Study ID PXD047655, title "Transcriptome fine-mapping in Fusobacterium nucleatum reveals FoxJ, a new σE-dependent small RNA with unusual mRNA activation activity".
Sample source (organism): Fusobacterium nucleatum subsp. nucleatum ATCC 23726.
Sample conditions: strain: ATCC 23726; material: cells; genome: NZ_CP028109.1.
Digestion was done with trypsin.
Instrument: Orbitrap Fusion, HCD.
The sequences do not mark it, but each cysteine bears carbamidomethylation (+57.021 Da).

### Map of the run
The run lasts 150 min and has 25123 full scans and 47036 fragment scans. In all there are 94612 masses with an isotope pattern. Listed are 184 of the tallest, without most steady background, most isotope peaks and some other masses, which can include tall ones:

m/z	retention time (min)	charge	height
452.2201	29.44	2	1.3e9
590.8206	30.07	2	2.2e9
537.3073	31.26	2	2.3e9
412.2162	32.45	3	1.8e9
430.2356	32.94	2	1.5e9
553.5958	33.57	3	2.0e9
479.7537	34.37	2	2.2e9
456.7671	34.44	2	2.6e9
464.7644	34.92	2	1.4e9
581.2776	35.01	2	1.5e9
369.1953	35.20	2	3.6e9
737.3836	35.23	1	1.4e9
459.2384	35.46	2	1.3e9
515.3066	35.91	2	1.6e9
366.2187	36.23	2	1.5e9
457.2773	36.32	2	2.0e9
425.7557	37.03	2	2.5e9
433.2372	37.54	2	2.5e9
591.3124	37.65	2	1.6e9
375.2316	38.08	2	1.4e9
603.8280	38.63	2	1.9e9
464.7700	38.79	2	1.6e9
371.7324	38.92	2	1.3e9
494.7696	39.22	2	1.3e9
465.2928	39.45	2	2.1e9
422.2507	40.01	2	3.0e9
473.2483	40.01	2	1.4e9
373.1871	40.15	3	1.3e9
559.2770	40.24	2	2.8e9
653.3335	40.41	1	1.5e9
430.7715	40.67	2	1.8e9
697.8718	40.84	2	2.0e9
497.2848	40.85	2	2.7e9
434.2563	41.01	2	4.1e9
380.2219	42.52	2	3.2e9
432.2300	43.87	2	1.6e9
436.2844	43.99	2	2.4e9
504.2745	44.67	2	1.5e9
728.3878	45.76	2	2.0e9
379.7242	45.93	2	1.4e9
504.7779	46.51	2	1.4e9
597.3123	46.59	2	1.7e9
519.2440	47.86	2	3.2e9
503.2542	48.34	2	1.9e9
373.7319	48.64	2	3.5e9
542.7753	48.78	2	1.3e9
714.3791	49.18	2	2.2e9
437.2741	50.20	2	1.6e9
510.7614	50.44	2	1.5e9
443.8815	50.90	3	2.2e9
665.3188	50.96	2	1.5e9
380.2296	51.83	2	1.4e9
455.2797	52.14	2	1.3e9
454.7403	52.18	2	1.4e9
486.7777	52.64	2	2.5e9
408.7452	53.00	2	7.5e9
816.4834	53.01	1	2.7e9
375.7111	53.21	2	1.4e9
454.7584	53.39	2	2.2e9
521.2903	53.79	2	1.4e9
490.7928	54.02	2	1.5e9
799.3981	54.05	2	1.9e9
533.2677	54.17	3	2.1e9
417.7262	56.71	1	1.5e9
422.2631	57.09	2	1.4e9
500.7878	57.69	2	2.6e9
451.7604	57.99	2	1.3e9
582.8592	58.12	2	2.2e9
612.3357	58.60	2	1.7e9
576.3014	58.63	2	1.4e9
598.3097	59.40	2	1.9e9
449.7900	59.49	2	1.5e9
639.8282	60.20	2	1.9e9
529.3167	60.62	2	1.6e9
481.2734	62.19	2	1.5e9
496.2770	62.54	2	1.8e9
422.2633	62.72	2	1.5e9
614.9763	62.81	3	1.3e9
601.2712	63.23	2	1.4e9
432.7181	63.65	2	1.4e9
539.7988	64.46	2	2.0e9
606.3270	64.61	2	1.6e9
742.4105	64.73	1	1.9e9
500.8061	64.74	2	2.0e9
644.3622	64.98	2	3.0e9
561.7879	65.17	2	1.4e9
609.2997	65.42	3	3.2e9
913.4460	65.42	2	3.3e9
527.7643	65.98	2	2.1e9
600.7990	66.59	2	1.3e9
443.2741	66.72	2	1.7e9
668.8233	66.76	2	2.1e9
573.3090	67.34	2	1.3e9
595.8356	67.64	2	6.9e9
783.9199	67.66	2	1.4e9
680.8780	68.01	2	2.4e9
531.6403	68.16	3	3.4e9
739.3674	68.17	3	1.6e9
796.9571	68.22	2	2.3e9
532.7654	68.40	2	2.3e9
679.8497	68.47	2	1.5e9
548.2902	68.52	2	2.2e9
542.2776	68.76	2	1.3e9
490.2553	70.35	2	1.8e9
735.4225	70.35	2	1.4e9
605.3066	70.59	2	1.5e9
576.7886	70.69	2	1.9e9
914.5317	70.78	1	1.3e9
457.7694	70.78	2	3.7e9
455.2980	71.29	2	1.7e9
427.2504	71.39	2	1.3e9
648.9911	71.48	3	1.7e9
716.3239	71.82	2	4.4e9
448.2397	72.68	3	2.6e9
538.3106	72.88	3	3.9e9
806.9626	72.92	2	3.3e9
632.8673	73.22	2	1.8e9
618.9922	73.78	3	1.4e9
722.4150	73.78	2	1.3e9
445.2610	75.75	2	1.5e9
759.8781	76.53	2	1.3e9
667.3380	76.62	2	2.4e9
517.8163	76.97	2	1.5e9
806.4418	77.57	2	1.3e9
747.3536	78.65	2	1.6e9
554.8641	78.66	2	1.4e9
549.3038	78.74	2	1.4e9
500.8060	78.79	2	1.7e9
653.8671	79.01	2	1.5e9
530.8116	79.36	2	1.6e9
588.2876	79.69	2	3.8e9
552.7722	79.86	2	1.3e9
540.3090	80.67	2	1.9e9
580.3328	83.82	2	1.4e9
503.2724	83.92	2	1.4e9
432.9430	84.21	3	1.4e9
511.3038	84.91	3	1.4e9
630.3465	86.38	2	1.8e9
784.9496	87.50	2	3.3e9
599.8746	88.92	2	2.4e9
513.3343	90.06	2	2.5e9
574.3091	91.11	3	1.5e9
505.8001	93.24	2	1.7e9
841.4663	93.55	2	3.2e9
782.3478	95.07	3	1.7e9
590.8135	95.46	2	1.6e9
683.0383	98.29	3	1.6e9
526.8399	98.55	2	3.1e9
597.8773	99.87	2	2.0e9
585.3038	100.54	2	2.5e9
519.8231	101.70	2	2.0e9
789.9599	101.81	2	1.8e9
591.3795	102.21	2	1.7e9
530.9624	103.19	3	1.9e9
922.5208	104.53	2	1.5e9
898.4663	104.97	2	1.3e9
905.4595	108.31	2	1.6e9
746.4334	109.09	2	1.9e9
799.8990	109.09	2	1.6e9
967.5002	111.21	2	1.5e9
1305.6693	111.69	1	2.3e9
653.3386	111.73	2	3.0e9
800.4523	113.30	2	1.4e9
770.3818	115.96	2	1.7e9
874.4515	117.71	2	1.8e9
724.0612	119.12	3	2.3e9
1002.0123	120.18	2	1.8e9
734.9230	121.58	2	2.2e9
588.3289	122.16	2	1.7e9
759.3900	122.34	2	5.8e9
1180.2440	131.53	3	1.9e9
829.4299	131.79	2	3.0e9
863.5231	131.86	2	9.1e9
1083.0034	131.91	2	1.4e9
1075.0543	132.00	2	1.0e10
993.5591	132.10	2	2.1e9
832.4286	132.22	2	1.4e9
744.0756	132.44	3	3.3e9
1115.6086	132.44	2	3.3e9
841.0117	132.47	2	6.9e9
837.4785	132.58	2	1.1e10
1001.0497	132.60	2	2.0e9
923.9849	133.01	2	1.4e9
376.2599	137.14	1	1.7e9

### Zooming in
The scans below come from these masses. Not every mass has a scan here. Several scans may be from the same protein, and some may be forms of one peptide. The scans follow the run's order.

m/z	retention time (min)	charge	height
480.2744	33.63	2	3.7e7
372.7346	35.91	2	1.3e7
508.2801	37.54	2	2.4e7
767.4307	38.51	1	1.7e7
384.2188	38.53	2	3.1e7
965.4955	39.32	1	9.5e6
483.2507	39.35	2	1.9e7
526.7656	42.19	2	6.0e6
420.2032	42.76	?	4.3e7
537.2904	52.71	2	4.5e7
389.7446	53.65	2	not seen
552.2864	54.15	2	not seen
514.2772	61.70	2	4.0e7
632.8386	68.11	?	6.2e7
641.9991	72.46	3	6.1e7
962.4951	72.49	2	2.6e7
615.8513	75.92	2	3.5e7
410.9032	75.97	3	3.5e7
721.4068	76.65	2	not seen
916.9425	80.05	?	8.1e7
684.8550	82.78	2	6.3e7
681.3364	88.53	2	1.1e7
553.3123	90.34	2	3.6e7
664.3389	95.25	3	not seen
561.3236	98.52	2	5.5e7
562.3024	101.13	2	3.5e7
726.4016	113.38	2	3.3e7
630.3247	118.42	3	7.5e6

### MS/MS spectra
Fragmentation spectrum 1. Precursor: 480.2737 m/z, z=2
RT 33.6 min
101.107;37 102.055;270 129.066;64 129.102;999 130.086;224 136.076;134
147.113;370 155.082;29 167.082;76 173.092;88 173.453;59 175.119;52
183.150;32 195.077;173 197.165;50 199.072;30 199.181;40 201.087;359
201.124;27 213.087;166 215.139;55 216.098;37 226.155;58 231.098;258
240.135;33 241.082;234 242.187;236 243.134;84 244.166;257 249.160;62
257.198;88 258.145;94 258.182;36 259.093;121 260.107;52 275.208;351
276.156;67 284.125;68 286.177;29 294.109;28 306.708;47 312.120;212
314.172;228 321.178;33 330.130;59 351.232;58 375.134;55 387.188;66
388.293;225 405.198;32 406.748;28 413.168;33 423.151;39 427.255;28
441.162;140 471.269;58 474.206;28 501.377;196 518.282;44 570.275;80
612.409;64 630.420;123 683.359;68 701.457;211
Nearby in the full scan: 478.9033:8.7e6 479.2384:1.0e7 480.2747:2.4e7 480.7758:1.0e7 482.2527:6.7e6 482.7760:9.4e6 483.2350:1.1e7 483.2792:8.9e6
Fragment assignments:
147.113: y1
275.208: y2
388.293: y3
501.377: y4
630.420: y5
701.457: y6
351.232: y6++
259.093: b2
330.130: b3
129.102: y1-H2O
130.086: y1-NH3
257.198: y2-H2O
258.182: y2-NH3
612.409: y5-H2O
306.708: y5-H2O++
406.748: y7-H2O++
241.082: b2-H2O
312.120: b3-H2O
441.162: b4-H2O
102.055: a1
231.098: a2
471.269: parent-H2O++
173.092: internal EA-CO
201.087: internal EA
215.139: internal EI-CO
242.187: internal LK
243.134: internal EI
314.172: internal AEI
427.255: internal AEIL
101.107: immonium K
Possible identities:
* EEAEILKK | confident
From: DNA topoisomerase 1 (topA, D5RCN1)

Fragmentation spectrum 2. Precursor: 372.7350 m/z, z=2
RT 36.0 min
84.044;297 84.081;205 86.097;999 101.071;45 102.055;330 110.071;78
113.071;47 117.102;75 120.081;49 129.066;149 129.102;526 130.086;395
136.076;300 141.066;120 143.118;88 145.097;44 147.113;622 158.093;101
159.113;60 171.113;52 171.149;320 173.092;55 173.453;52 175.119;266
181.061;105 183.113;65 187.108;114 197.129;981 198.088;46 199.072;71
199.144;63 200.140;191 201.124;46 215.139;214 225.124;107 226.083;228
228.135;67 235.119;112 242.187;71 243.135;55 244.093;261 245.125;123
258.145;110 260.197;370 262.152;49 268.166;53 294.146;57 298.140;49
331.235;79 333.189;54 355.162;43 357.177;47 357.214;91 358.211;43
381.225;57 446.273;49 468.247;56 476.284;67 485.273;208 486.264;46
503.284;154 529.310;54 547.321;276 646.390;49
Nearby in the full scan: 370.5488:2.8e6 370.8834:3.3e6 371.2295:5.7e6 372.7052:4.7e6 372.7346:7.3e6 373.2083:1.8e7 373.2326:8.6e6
Fragment assignments:
147.113: y1
260.197: y2
331.235: y3
485.273: b5
129.102: y1-H2O
130.086: y1-NH3
242.187: y2-H2O
468.247: b5-NH3
357.177: internal GIDA
84.081: immonium K-NH3
86.097: immonium L/I
Possible identities:
* KGIDAIK | tentative
* VQSVALK | doubtful
The fragments do not clearly separate these candidates.

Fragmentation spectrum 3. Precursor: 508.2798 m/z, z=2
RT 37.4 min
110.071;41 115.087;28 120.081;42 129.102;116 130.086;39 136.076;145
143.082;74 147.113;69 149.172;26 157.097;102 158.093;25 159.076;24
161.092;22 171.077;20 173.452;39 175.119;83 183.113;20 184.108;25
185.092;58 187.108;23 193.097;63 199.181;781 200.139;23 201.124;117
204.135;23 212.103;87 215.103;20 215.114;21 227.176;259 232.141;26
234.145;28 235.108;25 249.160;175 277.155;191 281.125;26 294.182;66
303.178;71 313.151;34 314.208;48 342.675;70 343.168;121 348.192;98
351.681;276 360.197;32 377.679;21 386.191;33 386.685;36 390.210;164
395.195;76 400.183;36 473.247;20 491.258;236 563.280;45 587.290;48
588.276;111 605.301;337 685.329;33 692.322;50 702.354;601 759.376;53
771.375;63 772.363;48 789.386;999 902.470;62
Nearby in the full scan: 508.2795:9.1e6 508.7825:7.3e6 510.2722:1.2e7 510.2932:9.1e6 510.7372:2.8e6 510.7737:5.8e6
Fragment assignments:
175.119: y1
232.141: y2
303.178: y3
390.210: y4
491.258: y5
605.301: y6
702.354: y7
351.681: y7++
789.386: y8
395.195: y8++
902.470: y9
227.176: b2
314.208: b3
158.093: y1-NH3
215.114: y2-NH3
473.247: y5-H2O
587.290: y6-H2O
588.276: y6-NH3
685.329: y7-NH3
342.675: y7-H2O++
343.168: y7-NH3++
771.375: y8-H2O
772.363: y8-NH3
386.191: y8-H2O++
386.685: y8-NH3++
199.181: a2
157.097: internal SP-CO
159.076: internal SA
183.113: internal IS-H2O
184.108: internal PN-CO
185.092: internal SP
201.124: internal IS
212.103: internal PN
313.151: internal PNT
400.183: internal SPNT
Possible identities:
* LISPNTSAGR | confident
From: DNA topoisomerase 1 (topA, D5RCN1)

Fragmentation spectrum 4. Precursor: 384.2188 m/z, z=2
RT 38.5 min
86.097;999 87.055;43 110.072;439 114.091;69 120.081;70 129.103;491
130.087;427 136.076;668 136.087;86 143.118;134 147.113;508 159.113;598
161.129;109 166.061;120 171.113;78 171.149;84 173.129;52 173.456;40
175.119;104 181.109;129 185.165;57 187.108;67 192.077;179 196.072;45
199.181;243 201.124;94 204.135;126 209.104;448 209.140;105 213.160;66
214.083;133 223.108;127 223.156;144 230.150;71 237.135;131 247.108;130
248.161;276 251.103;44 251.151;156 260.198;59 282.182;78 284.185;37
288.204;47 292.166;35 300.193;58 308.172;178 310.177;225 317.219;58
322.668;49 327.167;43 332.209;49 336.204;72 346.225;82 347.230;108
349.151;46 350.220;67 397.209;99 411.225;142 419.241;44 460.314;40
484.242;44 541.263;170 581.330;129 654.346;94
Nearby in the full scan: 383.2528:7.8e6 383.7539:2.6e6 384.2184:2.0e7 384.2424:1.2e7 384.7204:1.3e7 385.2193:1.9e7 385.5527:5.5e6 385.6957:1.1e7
Fragment assignments:
147.113: y1
310.177: y2
397.209: y3
484.242: y4
541.263: y5
654.346: y6
129.103: y1-H2O
130.087: y1-NH3
292.166: y2-H2O
199.181: a2
86.097: immonium L/I
136.076: immonium Y
Possible identities:
* ILGSSYK | confident
From: DNA topoisomerase 1 (topA, D5RCN1)

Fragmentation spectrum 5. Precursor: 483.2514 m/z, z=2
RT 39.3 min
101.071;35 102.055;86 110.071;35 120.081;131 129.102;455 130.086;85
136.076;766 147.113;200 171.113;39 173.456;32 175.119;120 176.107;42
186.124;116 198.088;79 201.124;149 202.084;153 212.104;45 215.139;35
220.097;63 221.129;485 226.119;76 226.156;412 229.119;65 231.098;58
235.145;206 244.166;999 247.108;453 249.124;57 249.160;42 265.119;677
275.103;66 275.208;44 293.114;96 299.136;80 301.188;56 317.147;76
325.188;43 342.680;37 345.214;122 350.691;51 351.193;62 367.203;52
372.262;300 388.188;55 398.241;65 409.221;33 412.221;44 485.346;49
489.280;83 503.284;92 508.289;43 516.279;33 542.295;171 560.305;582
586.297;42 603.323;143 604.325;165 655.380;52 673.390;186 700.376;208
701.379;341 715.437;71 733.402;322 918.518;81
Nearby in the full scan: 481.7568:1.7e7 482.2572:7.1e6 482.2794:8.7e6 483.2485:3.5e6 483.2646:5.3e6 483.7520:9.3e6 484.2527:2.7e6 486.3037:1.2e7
Fragment assignments:
147.113: y1
244.166: y2
345.214: y3
503.284: y5
560.305: y6
673.390: y7
293.114: b2
129.102: y1-H2O
130.086: y1-NH3
226.156: y2-H2O
398.241: y4-H2O
542.295: y6-H2O
655.380: y7-H2O
275.103: b2-H2O
388.188: b3-H2O
102.055: a1
265.119: a2
171.113: internal LG
317.147: internal GSAT
136.076: immonium Y
Possible identities:
* EYLGSATPK | confident
From: DNA topoisomerase 1 (topA, D5RCN1)

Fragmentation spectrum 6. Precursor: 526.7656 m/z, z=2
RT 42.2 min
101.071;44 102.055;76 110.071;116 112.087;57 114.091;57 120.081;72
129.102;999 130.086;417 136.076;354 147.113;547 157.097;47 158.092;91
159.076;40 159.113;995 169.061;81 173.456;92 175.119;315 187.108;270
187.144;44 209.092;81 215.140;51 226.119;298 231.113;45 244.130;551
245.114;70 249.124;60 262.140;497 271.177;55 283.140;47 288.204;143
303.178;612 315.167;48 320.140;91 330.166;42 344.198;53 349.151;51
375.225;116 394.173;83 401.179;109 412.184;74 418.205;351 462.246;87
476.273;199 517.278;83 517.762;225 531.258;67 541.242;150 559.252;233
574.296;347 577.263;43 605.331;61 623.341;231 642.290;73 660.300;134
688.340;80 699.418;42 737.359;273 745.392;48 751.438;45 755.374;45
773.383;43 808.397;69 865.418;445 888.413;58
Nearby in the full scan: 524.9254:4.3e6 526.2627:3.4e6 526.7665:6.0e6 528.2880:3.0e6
Fragment assignments:
147.113: y1
262.140: y2
375.225: y3
476.273: y4
623.341: y5
751.438: y6
462.246: y8++
577.263: b5
129.102: y1-H2O
130.086: y1-NH3
244.130: y2-H2O
245.114: y2-NH3
605.331: y5-H2O
169.061: b2-H2O
412.184: b4-H2O
559.252: b5-H2O
660.300: b6-H2O
773.383: b7-H2O
888.413: b8-H2O
102.055: a1
159.076: a2
517.762: parent-H2O++
330.166: internal TLD
120.081: immonium F
Possible identities:
* EGDKFTLDK | confident
From: DNA topoisomerase 1 (topA, D5RCN1)

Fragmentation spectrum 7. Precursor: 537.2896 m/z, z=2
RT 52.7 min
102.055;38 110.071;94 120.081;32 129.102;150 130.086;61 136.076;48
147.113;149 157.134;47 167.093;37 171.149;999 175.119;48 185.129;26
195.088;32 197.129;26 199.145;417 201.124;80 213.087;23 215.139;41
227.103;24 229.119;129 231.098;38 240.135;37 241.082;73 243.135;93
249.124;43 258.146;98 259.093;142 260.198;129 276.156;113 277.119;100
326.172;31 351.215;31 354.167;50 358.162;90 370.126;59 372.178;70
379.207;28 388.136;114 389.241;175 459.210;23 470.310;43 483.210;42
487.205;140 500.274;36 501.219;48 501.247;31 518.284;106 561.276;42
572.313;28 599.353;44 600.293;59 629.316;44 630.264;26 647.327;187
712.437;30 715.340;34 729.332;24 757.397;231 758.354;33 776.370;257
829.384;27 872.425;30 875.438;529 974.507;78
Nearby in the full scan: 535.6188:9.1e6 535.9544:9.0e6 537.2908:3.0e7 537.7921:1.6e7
Fragment assignments:
147.113: y1
276.156: y2
389.241: y3
518.284: y4
647.327: y5
776.370: y6
875.438: y7
974.507: y8
199.145: b2
129.102: y1-H2O
130.086: y1-NH3
258.146: y2-H2O
500.274: y4-H2O
629.316: y5-H2O
758.354: y6-H2O
171.149: a2
201.124: internal VE-CO
215.139: internal EL-CO
229.119: internal VE
231.098: internal EE-CO
241.082: internal EE-H2O
243.135: internal EL
259.093: internal EE
354.167: internal EEL-H2O
358.162: internal VEE
370.126: internal EEE-H2O
372.178: internal EEL
388.136: internal EEE
487.205: internal VEEE
501.219: internal EEEL
102.055: immonium E
Possible identities:
* VVVEEELEK | confident
From: DNA topoisomerase 1 (topA, D5RCN1)

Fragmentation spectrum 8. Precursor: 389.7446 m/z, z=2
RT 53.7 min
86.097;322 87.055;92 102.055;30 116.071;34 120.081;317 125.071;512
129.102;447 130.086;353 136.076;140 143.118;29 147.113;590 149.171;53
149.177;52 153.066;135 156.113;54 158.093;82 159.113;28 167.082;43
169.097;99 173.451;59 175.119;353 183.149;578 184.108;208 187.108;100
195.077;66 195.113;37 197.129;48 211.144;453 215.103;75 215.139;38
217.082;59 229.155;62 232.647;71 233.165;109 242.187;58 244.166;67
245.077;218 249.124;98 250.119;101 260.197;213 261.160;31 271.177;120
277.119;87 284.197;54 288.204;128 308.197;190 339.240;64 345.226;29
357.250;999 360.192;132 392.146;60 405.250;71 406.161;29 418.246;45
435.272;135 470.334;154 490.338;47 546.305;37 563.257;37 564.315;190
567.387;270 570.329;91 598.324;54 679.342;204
Fragment assignments:
147.113: y1
260.197: y2
357.250: y3
470.334: y4
567.387: y5
284.197: y5++
129.102: y1-H2O
130.086: y1-NH3
242.187: y2-H2O
339.240: y3-H2O
195.077: b2-NH3
87.055: a1
184.108: a2
308.197: internal PPL
405.250: internal PPLP
86.097: immonium L/I
Possible identities:
* NPPLPLK | confident
From: DNA topoisomerase 1 (topA, D5RCN1)

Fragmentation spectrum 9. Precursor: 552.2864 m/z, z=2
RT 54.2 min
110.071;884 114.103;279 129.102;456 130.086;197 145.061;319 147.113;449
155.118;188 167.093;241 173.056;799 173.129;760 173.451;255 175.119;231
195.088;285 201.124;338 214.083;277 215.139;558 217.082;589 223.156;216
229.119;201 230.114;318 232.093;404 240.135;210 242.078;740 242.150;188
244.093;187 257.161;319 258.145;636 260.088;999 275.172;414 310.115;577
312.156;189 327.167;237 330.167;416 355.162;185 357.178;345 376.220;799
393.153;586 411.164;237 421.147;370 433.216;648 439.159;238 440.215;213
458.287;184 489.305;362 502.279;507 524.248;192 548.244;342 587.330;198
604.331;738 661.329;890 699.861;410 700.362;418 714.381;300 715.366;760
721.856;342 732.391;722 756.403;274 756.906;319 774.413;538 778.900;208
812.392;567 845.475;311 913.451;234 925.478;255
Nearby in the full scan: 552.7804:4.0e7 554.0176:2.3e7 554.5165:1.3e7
Fragment assignments:
175.119: y1
433.216: y4
548.244: y5
661.329: y6
774.413: y7
217.082: b2
330.167: b3
756.403: y7-H2O
312.156: b3-H2O
Possible identities:
* TDIILDNGSR | confident
From: DNA topoisomerase 1 (topA, D5RCN1)
Further peaks fit a co-eluting peptide: DGSLQDLTQK (2+), giving y1 147.113, b2 173.056, b3 260.088, y2 275.172, y3 376.220, y4 489.305, y5 604.331, y6 732.391, y7 845.475

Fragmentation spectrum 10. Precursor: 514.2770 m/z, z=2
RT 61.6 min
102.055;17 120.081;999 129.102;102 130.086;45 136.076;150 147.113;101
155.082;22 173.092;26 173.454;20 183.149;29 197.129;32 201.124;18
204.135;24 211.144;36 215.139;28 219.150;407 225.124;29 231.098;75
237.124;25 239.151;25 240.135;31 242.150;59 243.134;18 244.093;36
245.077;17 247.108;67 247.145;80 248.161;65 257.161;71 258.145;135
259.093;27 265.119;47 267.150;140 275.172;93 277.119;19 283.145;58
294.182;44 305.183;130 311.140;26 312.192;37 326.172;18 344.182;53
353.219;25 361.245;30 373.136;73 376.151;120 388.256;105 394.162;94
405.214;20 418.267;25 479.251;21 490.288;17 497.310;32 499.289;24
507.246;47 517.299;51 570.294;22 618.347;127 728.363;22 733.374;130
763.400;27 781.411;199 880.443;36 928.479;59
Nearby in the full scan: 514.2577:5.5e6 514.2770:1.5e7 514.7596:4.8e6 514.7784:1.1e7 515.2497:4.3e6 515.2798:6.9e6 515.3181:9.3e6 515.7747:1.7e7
Fragment assignments:
147.113: y1
275.172: y2
388.256: y3
517.299: y4
618.347: y5
781.411: y6
928.479: y7
247.145: b2
129.102: y1-H2O
130.086: y1-NH3
257.161: y2-H2O
258.145: y2-NH3
499.289: y4-H2O
763.400: y6-H2O
219.150: a2
215.139: internal EL-CO
225.124: internal EL-H2O
231.098: internal TE
237.124: internal YT-CO
242.150: internal LQ
243.134: internal EL
247.108: internal YT-H2O
265.119: internal YT
283.145: internal FY-CO
311.140: internal FY
326.172: internal TEL-H2O
344.182: internal TEL
376.151: internal YTE-H2O
394.162: internal YTE
507.246: internal YTEL
102.055: immonium E
120.081: immonium F
136.076: immonium Y
Possible identities:
* VFYTELQK | confident
From: DNA topoisomerase 1 (topA, D5RCN1)

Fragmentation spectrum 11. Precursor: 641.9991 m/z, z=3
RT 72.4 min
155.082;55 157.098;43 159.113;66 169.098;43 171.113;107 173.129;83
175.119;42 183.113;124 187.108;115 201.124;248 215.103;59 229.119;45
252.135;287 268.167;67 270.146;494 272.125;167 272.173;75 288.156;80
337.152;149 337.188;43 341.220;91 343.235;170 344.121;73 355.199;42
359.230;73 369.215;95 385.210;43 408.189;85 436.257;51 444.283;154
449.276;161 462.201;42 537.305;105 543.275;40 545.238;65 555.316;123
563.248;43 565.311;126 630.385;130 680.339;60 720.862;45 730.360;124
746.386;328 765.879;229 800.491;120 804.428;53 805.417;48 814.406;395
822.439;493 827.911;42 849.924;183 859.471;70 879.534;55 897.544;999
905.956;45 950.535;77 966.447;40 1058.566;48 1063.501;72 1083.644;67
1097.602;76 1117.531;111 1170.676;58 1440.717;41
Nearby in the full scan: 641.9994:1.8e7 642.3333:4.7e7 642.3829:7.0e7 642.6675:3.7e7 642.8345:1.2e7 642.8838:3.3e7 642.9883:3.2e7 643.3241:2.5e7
Fragment assignments:
822.439: y7
950.535: y8
1097.602: y9
1440.717: y12
720.862: y12++
827.911: y14++
905.956: y16++
171.113: b2
385.210: b4
343.235: y3-H2O
804.428: y7-H2O
805.417: y7-NH3
Possible identities:
* IGVDVNNDFKPSYNTIK | confident
From: DNA topoisomerase 1 (topA, D5RCN1)
Further peaks fit a co-eluting peptide: ISSVPGISVTPVK (2+), giving b2 201.124, b3 288.156, y4 444.283, y6 630.385, y8 800.491, y9 897.544, y11 1083.644, y12 1170.676

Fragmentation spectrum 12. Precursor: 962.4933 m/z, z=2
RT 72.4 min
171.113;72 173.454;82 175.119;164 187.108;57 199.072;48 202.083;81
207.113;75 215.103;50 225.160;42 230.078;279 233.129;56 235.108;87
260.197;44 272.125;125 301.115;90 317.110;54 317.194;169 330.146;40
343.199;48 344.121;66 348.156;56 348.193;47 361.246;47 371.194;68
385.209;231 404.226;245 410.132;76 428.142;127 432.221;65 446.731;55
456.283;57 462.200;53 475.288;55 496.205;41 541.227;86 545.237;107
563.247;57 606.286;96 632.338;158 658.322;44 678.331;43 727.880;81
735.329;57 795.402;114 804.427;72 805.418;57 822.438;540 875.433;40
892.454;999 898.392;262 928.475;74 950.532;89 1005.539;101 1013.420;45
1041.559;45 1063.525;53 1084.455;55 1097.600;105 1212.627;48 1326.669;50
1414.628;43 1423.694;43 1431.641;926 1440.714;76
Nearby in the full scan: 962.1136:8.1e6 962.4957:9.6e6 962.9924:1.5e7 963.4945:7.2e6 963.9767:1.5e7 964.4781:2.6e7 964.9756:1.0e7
The same neutral mass as scan 11, at another charge and at about the same time. The peaks in common include scan 11's b2, b4, y7, y8, y9 and y12.
Fragment assignments:
260.197: y2
361.246: y3
475.288: y4
822.438: y7
950.532: y8
1097.600: y9
1212.627: y10
1326.669: y11
1440.714: y12
171.113: b2
385.209: b4
804.427: y7-H2O
805.418: y7-NH3
1423.694: y12-NH3
272.125: internal GVD
330.146: internal PSY-H2O
344.121: internal NND
348.156: internal PSY
371.194: internal GVDV
462.200: internal PSYN
563.247: internal PSYNT
Possible identities:
* IGVDVNNDFKPSYNTIK | confident
From: DNA topoisomerase 1 (topA, D5RCN1)

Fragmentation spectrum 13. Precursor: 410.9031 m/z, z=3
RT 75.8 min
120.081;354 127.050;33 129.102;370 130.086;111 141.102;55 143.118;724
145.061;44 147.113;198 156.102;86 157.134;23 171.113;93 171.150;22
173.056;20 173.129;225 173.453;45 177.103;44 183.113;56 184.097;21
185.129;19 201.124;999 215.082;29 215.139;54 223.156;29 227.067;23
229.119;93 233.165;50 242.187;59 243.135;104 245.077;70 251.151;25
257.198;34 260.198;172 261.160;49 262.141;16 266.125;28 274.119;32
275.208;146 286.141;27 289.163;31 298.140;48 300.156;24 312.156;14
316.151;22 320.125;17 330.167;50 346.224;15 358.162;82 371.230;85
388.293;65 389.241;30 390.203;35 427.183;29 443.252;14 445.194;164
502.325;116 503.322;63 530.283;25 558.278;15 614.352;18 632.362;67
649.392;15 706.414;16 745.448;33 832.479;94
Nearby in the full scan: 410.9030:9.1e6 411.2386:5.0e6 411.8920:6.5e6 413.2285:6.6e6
Fragment assignments:
147.113: y1
275.208: y2
388.293: y3
503.322: y4
632.362: y5
745.448: y6
832.479: y7
171.113: b2
286.141: b3
129.102: y1-H2O
130.086: y1-NH3
257.198: y2-H2O
614.352: y5-H2O
143.118: a2
298.140: internal DIS-H2O
312.156: internal SLE-H2O
316.151: internal DIS
330.167: internal SLE
358.162: internal LED
443.252: internal ISLE
445.194: internal SLED
Possible identities:
* GIDISLEDIKK | confident
From: DNA topoisomerase 1 (topA, D5RCN1)

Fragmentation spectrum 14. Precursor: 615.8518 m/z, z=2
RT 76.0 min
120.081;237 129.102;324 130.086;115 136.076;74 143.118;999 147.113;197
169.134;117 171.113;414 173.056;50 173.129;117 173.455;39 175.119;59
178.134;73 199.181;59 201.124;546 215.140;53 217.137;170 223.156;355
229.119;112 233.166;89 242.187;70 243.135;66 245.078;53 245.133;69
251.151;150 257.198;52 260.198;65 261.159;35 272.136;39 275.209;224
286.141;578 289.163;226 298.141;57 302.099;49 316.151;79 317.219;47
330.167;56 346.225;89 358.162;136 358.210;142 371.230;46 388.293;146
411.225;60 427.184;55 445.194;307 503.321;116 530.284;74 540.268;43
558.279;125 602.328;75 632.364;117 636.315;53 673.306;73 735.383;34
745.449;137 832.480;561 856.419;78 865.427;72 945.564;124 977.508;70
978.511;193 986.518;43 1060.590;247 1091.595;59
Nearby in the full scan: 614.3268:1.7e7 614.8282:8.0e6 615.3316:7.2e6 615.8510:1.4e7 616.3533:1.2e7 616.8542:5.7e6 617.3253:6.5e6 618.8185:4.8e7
Same neutral mass as scan 13, at another charge and at about the same time. Recurring here: that scan's b3, y1, y2, y3, y4, y5, y6 and y7.
Fragment assignments:
147.113: y1
275.209: y2
388.293: y3
503.321: y4
632.364: y5
745.449: y6
832.480: y7
945.564: y8
1060.590: y9
171.113: b2
286.141: b3
129.102: y1-H2O
130.086: y1-NH3
257.198: y2-H2O
143.118: a2
173.129: internal IS-CO
201.124: internal IS
215.140: internal LE-CO
229.119: internal ID
242.187: internal IK
243.135: internal LE
245.078: internal ED
298.141: internal DIS-H2O
316.151: internal DIS
330.167: internal SLE
358.162: internal LED
445.194: internal SLED
Possible identities:
* GIDISLEDIKK | confident
From: DNA topoisomerase 1 (topA, D5RCN1)

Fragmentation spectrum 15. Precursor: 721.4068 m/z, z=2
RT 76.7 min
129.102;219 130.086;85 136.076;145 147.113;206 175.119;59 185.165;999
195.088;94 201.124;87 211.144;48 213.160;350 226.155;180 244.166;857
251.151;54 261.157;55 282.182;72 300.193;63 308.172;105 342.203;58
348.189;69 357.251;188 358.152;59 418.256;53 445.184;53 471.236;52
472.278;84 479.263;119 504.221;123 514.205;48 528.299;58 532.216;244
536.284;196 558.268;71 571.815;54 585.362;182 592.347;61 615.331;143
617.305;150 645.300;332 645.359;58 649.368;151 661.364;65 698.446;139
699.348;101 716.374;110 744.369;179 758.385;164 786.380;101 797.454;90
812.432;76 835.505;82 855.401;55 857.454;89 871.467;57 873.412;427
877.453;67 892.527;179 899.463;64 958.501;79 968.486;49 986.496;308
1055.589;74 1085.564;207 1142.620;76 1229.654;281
Fragment assignments:
147.113: y1
244.166: y2
357.251: y3
472.278: y4
585.362: y5
698.446: y6
835.505: y7
418.256: y7++
892.527: y8
1055.589: y9
528.299: y9++
1142.620: y10
571.815: y10++
1229.654: y11
615.331: y11++
213.160: b2
300.193: b3
744.369: b7
857.454: b8
1085.564: b10
129.102: y1-H2O
130.086: y1-NH3
226.155: y2-H2O
282.182: b3-H2O
185.165: a2
716.374: a7
195.088: internal GH
201.124: internal IS
211.144: internal LP
251.151: internal HI
308.172: internal GHI
342.203: internal IID
358.152: internal YGH
445.184: internal SYGH
471.236: internal YGHI
479.263: internal HIID
136.076: immonium Y
Possible identities:
* VISSYGHIIDLPK | confident
From: DNA topoisomerase 1 (topA, D5RCN1)

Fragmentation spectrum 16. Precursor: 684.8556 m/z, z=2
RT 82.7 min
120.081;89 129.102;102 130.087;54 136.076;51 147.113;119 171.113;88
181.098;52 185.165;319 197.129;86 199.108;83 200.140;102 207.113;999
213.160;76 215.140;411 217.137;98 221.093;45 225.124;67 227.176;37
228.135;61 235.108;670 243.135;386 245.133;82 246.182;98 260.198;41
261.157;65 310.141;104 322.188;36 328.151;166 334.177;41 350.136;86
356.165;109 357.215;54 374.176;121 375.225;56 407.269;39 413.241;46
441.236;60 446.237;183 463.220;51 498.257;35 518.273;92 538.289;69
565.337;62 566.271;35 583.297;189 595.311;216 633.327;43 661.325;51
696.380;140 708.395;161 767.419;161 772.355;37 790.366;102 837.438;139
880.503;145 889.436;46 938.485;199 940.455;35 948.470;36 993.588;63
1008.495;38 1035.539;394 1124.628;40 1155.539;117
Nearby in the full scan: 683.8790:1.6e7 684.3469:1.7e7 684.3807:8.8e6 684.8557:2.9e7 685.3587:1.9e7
Fragment assignments:
147.113: y1
246.182: y2
375.225: y3
538.289: y4
595.311: y5
708.395: y6
837.438: y7
938.485: y8
1035.539: y9
518.273: y9++
235.108: b2
334.177: b3
661.325: b6
129.102: y1-H2O
130.087: y1-NH3
357.215: y3-H2O
207.113: a2
633.327: a6
171.113: internal IG
181.098: internal PT-H2O
197.129: internal VP
199.108: internal PT
215.140: internal EI-CO
221.093: internal GY
225.124: internal EI-H2O
243.135: internal EI
310.141: internal PTE-H2O
328.151: internal PTE
350.136: internal GYE
441.236: internal PTEI
463.220: internal EIGY
498.257: internal PTEIG
120.081: immonium F
136.076: immonium Y
Possible identities:
* SFVPTEIGYEVK | confident
From: DNA topoisomerase 1 (topA, D5RCN1)
Further peaks fit a co-eluting peptide: IVGSADEMGTFLK (2+), giving b2 213.160, y2 260.198, y3 407.269, y5 565.337, y6 696.380, y11 1155.539

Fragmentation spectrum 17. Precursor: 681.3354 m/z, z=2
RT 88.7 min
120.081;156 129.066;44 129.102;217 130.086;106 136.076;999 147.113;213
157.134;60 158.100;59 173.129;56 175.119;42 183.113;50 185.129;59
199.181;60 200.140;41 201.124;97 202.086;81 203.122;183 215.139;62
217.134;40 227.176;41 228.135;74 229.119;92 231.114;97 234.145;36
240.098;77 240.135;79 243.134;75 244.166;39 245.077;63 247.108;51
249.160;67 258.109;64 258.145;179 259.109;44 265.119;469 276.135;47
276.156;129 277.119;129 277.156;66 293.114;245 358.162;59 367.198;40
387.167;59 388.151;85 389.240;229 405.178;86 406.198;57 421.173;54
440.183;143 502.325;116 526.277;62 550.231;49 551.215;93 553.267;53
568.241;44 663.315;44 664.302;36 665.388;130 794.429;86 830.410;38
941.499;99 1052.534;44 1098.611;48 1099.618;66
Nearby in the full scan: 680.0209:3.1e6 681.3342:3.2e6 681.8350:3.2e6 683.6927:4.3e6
Fragment assignments:
147.113: y1
276.156: y2
389.240: y3
502.325: y4
665.388: y5
794.429: y6
941.499: y7
293.114: b2
421.173: b3
568.241: b4
129.102: y1-H2O
130.086: y1-NH3
258.145: y2-H2O
1052.534: y8-NH3
526.277: y8-H2O++
550.231: b4-H2O
551.215: b4-NH3
265.119: a2
199.181: internal IL-CO
215.139: internal LE-CO
227.176: internal IL
240.098: internal EQ-H2O
243.134: internal LE
249.160: internal YI-CO
258.109: internal EQ
259.109: internal FE-H2O
276.135: internal QF
277.119: internal FE
277.156: internal YI
387.167: internal EQF-H2O
405.178: internal EQF
406.198: internal EYI
440.183: internal FEY
553.267: internal FEYI
120.081: immonium F
136.076: immonium Y
Possible identities:
* YEQFEYILEK | confident
From: DNA topoisomerase 1 (topA, D5RCN1)

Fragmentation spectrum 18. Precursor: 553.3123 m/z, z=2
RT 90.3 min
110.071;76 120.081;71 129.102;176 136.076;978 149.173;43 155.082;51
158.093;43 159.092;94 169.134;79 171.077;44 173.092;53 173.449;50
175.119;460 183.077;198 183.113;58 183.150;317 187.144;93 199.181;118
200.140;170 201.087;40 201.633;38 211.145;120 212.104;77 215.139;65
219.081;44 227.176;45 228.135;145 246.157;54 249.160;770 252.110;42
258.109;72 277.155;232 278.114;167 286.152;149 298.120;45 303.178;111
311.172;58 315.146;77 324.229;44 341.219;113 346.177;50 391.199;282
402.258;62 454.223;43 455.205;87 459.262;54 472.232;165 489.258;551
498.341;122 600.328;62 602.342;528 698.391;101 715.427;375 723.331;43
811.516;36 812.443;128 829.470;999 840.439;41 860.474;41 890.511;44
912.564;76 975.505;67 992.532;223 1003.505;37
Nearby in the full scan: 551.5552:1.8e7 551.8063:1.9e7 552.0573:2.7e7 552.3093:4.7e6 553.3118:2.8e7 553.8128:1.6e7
Fragment assignments:
175.119: y1
303.178: y2
489.258: y3
602.342: y4
715.427: y5
829.470: y6
992.532: y7
277.155: b2
391.199: b3
158.093: y1-NH3
286.152: y2-NH3
472.232: y3-NH3
812.443: y6-NH3
975.505: y7-NH3
249.160: a2
199.181: internal LI-CO
200.140: internal NL-CO
227.176: internal LI
228.135: internal NL
278.114: internal YN
315.146: internal WQ
341.219: internal NLI
136.076: immonium Y
159.092: immonium W
Possible identities:
* LYNLIWQR | confident
From: DNA topoisomerase 1 (topA, D5RCN1)

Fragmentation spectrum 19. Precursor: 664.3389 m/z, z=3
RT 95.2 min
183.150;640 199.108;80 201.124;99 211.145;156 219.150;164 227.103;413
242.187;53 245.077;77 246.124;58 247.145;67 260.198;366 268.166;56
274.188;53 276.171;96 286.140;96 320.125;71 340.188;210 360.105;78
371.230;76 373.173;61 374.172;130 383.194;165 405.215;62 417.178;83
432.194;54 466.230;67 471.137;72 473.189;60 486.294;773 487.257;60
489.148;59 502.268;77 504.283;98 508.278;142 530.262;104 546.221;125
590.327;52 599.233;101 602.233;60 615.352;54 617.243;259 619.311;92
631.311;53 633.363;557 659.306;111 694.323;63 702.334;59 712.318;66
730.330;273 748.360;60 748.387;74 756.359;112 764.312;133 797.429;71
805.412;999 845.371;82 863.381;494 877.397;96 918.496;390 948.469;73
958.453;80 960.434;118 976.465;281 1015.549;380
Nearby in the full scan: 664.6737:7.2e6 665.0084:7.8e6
Fragment assignments:
260.198: y2
486.294: y4
633.363: y5
748.387: y6
805.412: y7
918.496: y8
1015.549: y9
508.278: y9++
247.145: b2
504.283: b4
619.311: b5
748.360: b6
863.381: b7
432.194: b7++
976.465: b8
242.187: y2-H2O
371.230: y3-H2O
615.352: y5-H2O
487.257: b4-NH3
845.371: b7-H2O
958.453: b8-H2O
219.150: a2
948.469: a8
183.150: internal LP-CO
199.108: internal PE-CO
211.145: internal LP
227.103: internal PE
245.077: internal ED
268.166: internal PIG
276.171: internal FK
286.140: internal IGD
320.125: internal GDF
340.188: internal PEI
360.105: internal DED
373.173: internal KED
374.172: internal FPE
383.194: internal PIGD
405.215: internal FKE
417.178: internal GDFP
473.189: internal DEDL
489.148: internal EDED
530.262: internal PIGDF
Possible identities:
* VFKEDEDLPIGDFPEIK | confident
From: DNA topoisomerase 1 (topA, D5RCN1)

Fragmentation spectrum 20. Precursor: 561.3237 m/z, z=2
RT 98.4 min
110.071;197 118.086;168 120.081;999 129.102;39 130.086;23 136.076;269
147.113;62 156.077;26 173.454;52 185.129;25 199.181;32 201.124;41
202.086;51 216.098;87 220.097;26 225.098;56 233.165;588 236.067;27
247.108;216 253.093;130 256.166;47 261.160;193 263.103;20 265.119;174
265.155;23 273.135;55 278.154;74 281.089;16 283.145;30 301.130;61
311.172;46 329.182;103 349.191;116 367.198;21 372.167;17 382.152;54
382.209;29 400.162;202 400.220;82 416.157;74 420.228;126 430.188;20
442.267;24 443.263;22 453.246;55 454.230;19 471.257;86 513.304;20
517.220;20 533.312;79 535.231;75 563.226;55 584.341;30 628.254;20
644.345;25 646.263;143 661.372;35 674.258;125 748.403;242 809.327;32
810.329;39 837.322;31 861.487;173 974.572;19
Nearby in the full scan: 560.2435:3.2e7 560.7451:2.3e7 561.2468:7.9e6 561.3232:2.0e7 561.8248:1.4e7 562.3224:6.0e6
Fragment assignments:
147.113: y1
278.154: y2
349.191: y3
420.228: y4
533.312: y5
661.372: y6
748.403: y7
861.487: y8
974.572: y9
261.160: b2
129.102: y1-H2O
130.086: y1-NH3
644.345: y6-NH3
443.263: b4-H2O
233.165: a2
185.129: internal LA
201.124: internal IS
216.098: internal SQ
256.166: internal LAA
311.172: internal ISQ-H2O
329.182: internal ISQ
400.220: internal SQLA
442.267: internal LISQ
120.081: immonium F
Possible identities:
* FLISQLAAMK | confident
From: DNA topoisomerase 1 (topA, D5RCN1)

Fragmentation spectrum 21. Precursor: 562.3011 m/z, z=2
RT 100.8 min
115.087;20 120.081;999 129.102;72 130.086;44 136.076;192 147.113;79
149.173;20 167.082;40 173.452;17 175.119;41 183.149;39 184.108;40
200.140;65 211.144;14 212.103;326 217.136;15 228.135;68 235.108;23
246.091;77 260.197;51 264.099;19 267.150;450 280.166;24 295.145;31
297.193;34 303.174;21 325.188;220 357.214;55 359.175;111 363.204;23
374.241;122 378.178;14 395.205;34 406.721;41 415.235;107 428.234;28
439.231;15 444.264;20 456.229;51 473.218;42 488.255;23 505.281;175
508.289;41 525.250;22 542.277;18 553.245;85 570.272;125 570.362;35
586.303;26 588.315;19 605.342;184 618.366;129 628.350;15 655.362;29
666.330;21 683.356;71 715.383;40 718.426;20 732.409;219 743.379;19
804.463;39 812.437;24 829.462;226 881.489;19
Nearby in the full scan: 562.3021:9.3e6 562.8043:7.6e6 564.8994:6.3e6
Fragment assignments:
147.113: y1
260.197: y2
374.241: y3
505.281: y4
618.366: y5
732.409: y6
829.462: y7
415.235: y7++
295.145: b2
129.102: y1-H2O
130.086: y1-NH3
357.214: y3-NH3
488.255: y4-NH3
715.383: y6-NH3
812.437: y7-NH3
406.721: y7-NH3++
267.150: a2
184.108: internal PN-CO
200.140: internal NI-CO
212.103: internal PN
228.135: internal NI
246.091: internal MN
325.188: internal PNI
359.175: internal NIM
456.229: internal PNIM
473.218: internal NIMN
570.272: internal PNIMN
683.356: internal PNIMNI
120.081: immonium F
Possible identities:
* FFPNIMNIK | confident
From: DNA topoisomerase 1 (topA, D5RCN1)
Further peaks fit a co-eluting peptide: KLASGIYAYLPLGYR (3+), giving y1 175.119, y3 395.205, y4 508.289, b6 570.362, y5 605.342, y6 718.426, b8 804.463, y7 881.489

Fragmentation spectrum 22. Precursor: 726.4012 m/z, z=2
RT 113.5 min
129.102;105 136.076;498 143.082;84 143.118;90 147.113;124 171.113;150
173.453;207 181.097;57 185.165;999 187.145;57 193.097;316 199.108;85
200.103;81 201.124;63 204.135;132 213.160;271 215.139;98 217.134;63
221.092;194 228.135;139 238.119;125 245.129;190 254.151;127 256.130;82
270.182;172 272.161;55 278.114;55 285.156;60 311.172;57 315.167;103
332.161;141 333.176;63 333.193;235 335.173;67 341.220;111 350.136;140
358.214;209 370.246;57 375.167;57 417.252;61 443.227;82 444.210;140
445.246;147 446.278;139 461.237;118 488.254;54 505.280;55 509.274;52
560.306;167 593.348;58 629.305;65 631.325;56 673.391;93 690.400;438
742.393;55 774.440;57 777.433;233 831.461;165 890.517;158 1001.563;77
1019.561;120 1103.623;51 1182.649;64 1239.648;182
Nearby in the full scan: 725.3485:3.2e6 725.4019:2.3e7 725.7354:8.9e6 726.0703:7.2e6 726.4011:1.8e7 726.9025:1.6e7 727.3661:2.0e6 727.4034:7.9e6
Fragment assignments:
147.113: y1
333.193: y2
446.278: y3
593.348: y4
690.400: y5
777.433: y6
890.517: y7
1019.561: y8
1239.648: y10
213.160: b2
270.182: b3
129.102: y1-H2O
185.165: a2
193.097: internal GY-CO
201.124: internal IS
217.134: internal PF-CO
221.092: internal GY
245.129: internal PF
332.161: internal SPF
350.136: internal GYE
358.214: internal PFL
445.246: internal ISPF
136.076: immonium Y
Possible identities:
* LVGYEISPFLWK | confident
From: DNA topoisomerase 1 (topA, D5RCN1)
Further peaks fit a co-eluting peptide: AAGYGLGGILTPTGLGTIVQEGK (3+), giving b2 143.082, b3 200.103, y2 204.135, y3 333.176, y4 461.237, y5 560.306, y6 673.391, y7 774.440, y8 831.461, y10 1001.563

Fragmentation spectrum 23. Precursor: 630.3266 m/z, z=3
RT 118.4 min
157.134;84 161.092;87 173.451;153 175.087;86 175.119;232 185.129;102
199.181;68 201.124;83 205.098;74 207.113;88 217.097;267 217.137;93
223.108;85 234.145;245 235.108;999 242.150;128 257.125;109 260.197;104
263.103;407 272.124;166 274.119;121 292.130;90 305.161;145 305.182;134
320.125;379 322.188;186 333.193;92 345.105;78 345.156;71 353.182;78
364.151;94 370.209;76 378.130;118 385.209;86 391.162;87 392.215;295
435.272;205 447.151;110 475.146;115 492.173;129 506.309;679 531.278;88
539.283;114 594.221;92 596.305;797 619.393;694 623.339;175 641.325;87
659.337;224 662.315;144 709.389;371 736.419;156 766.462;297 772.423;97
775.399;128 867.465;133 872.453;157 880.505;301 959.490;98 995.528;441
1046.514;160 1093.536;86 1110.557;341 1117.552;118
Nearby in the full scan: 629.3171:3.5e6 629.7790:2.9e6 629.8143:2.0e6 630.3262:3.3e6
Fragment assignments:
234.145: y2
305.182: y3
392.215: y4
539.283: y5
596.305: y6
709.389: y7
872.453: y8
959.490: y9
1046.514: y10
1117.552: y11
531.278: b5
659.337: b6
772.423: b7
272.124: b3-H2O
385.209: b4-H2O
641.325: b6-H2O
161.092: a2
274.119: internal GFS-H2O
292.130: internal GFS
370.209: internal LQQ
Possible identities:
* TSTLQQLASSYLGFSASK | confident
From: DNA topoisomerase 1 (topA, D5RCN1)
Further peaks fit a co-eluting peptide: FDDNFIALFR (2+), giving y1 175.119, b2 263.103, y2 322.188, b3 378.130, y3 435.272, b4 492.173, y4 506.309, y5 619.393, y6 766.462, y7 880.505, y8 995.528, y9 1110.557

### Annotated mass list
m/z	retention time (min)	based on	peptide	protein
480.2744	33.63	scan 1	EEAEILKK	topA
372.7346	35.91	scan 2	KGIDAIK (uncertain)	-
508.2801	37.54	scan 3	LISPNTSAGR	topA
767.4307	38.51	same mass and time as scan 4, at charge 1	ILGSSYK	topA
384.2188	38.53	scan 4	ILGSSYK	topA
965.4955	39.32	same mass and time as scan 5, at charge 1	EYLGSATPK	topA
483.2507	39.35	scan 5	EYLGSATPK	topA
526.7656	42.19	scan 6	EGDKFTLDK	topA
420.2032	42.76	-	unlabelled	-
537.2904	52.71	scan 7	VVVEEELEK	topA
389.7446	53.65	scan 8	NPPLPLK	topA
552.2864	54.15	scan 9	TDIILDNGSR	topA
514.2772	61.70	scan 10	VFYTELQK	topA
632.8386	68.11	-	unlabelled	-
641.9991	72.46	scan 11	IGVDVNNDFKPSYNTIK	topA
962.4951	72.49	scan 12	IGVDVNNDFKPSYNTIK	topA
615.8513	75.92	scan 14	GIDISLEDIKK	topA
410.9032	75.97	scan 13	GIDISLEDIKK	topA
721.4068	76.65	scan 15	VISSYGHIIDLPK	topA
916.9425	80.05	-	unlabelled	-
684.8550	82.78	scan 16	SFVPTEIGYEVK	topA
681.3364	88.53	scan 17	YEQFEYILEK	topA
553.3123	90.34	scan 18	LYNLIWQR	topA
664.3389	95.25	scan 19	VFKEDEDLPIGDFPEIK	topA
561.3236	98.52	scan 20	FLISQLAAMK	topA
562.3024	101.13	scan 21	FFPNIMNIK	topA
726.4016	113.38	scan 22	LVGYEISPFLWK	topA
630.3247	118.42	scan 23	TSTLQQLASSYLGFSASK	topA

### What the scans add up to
- Scans 1, 3, 4, 5, 6, 7, 8, 9, 10, 11, 12, 13, 14, 15, 16, 17, 18, 19, 20, 21, 22 and 23: 20 peptides of DNA topoisomerase 1 (topA, D5RCN1). These scans cover residues 28-47, 50-66, 153-174, 254-278, 329-337, 375-402, 422-447, 500-511, 517-525, 550-557, 564-572, 612-622, 643-652 and 710-717 of its 756 residues.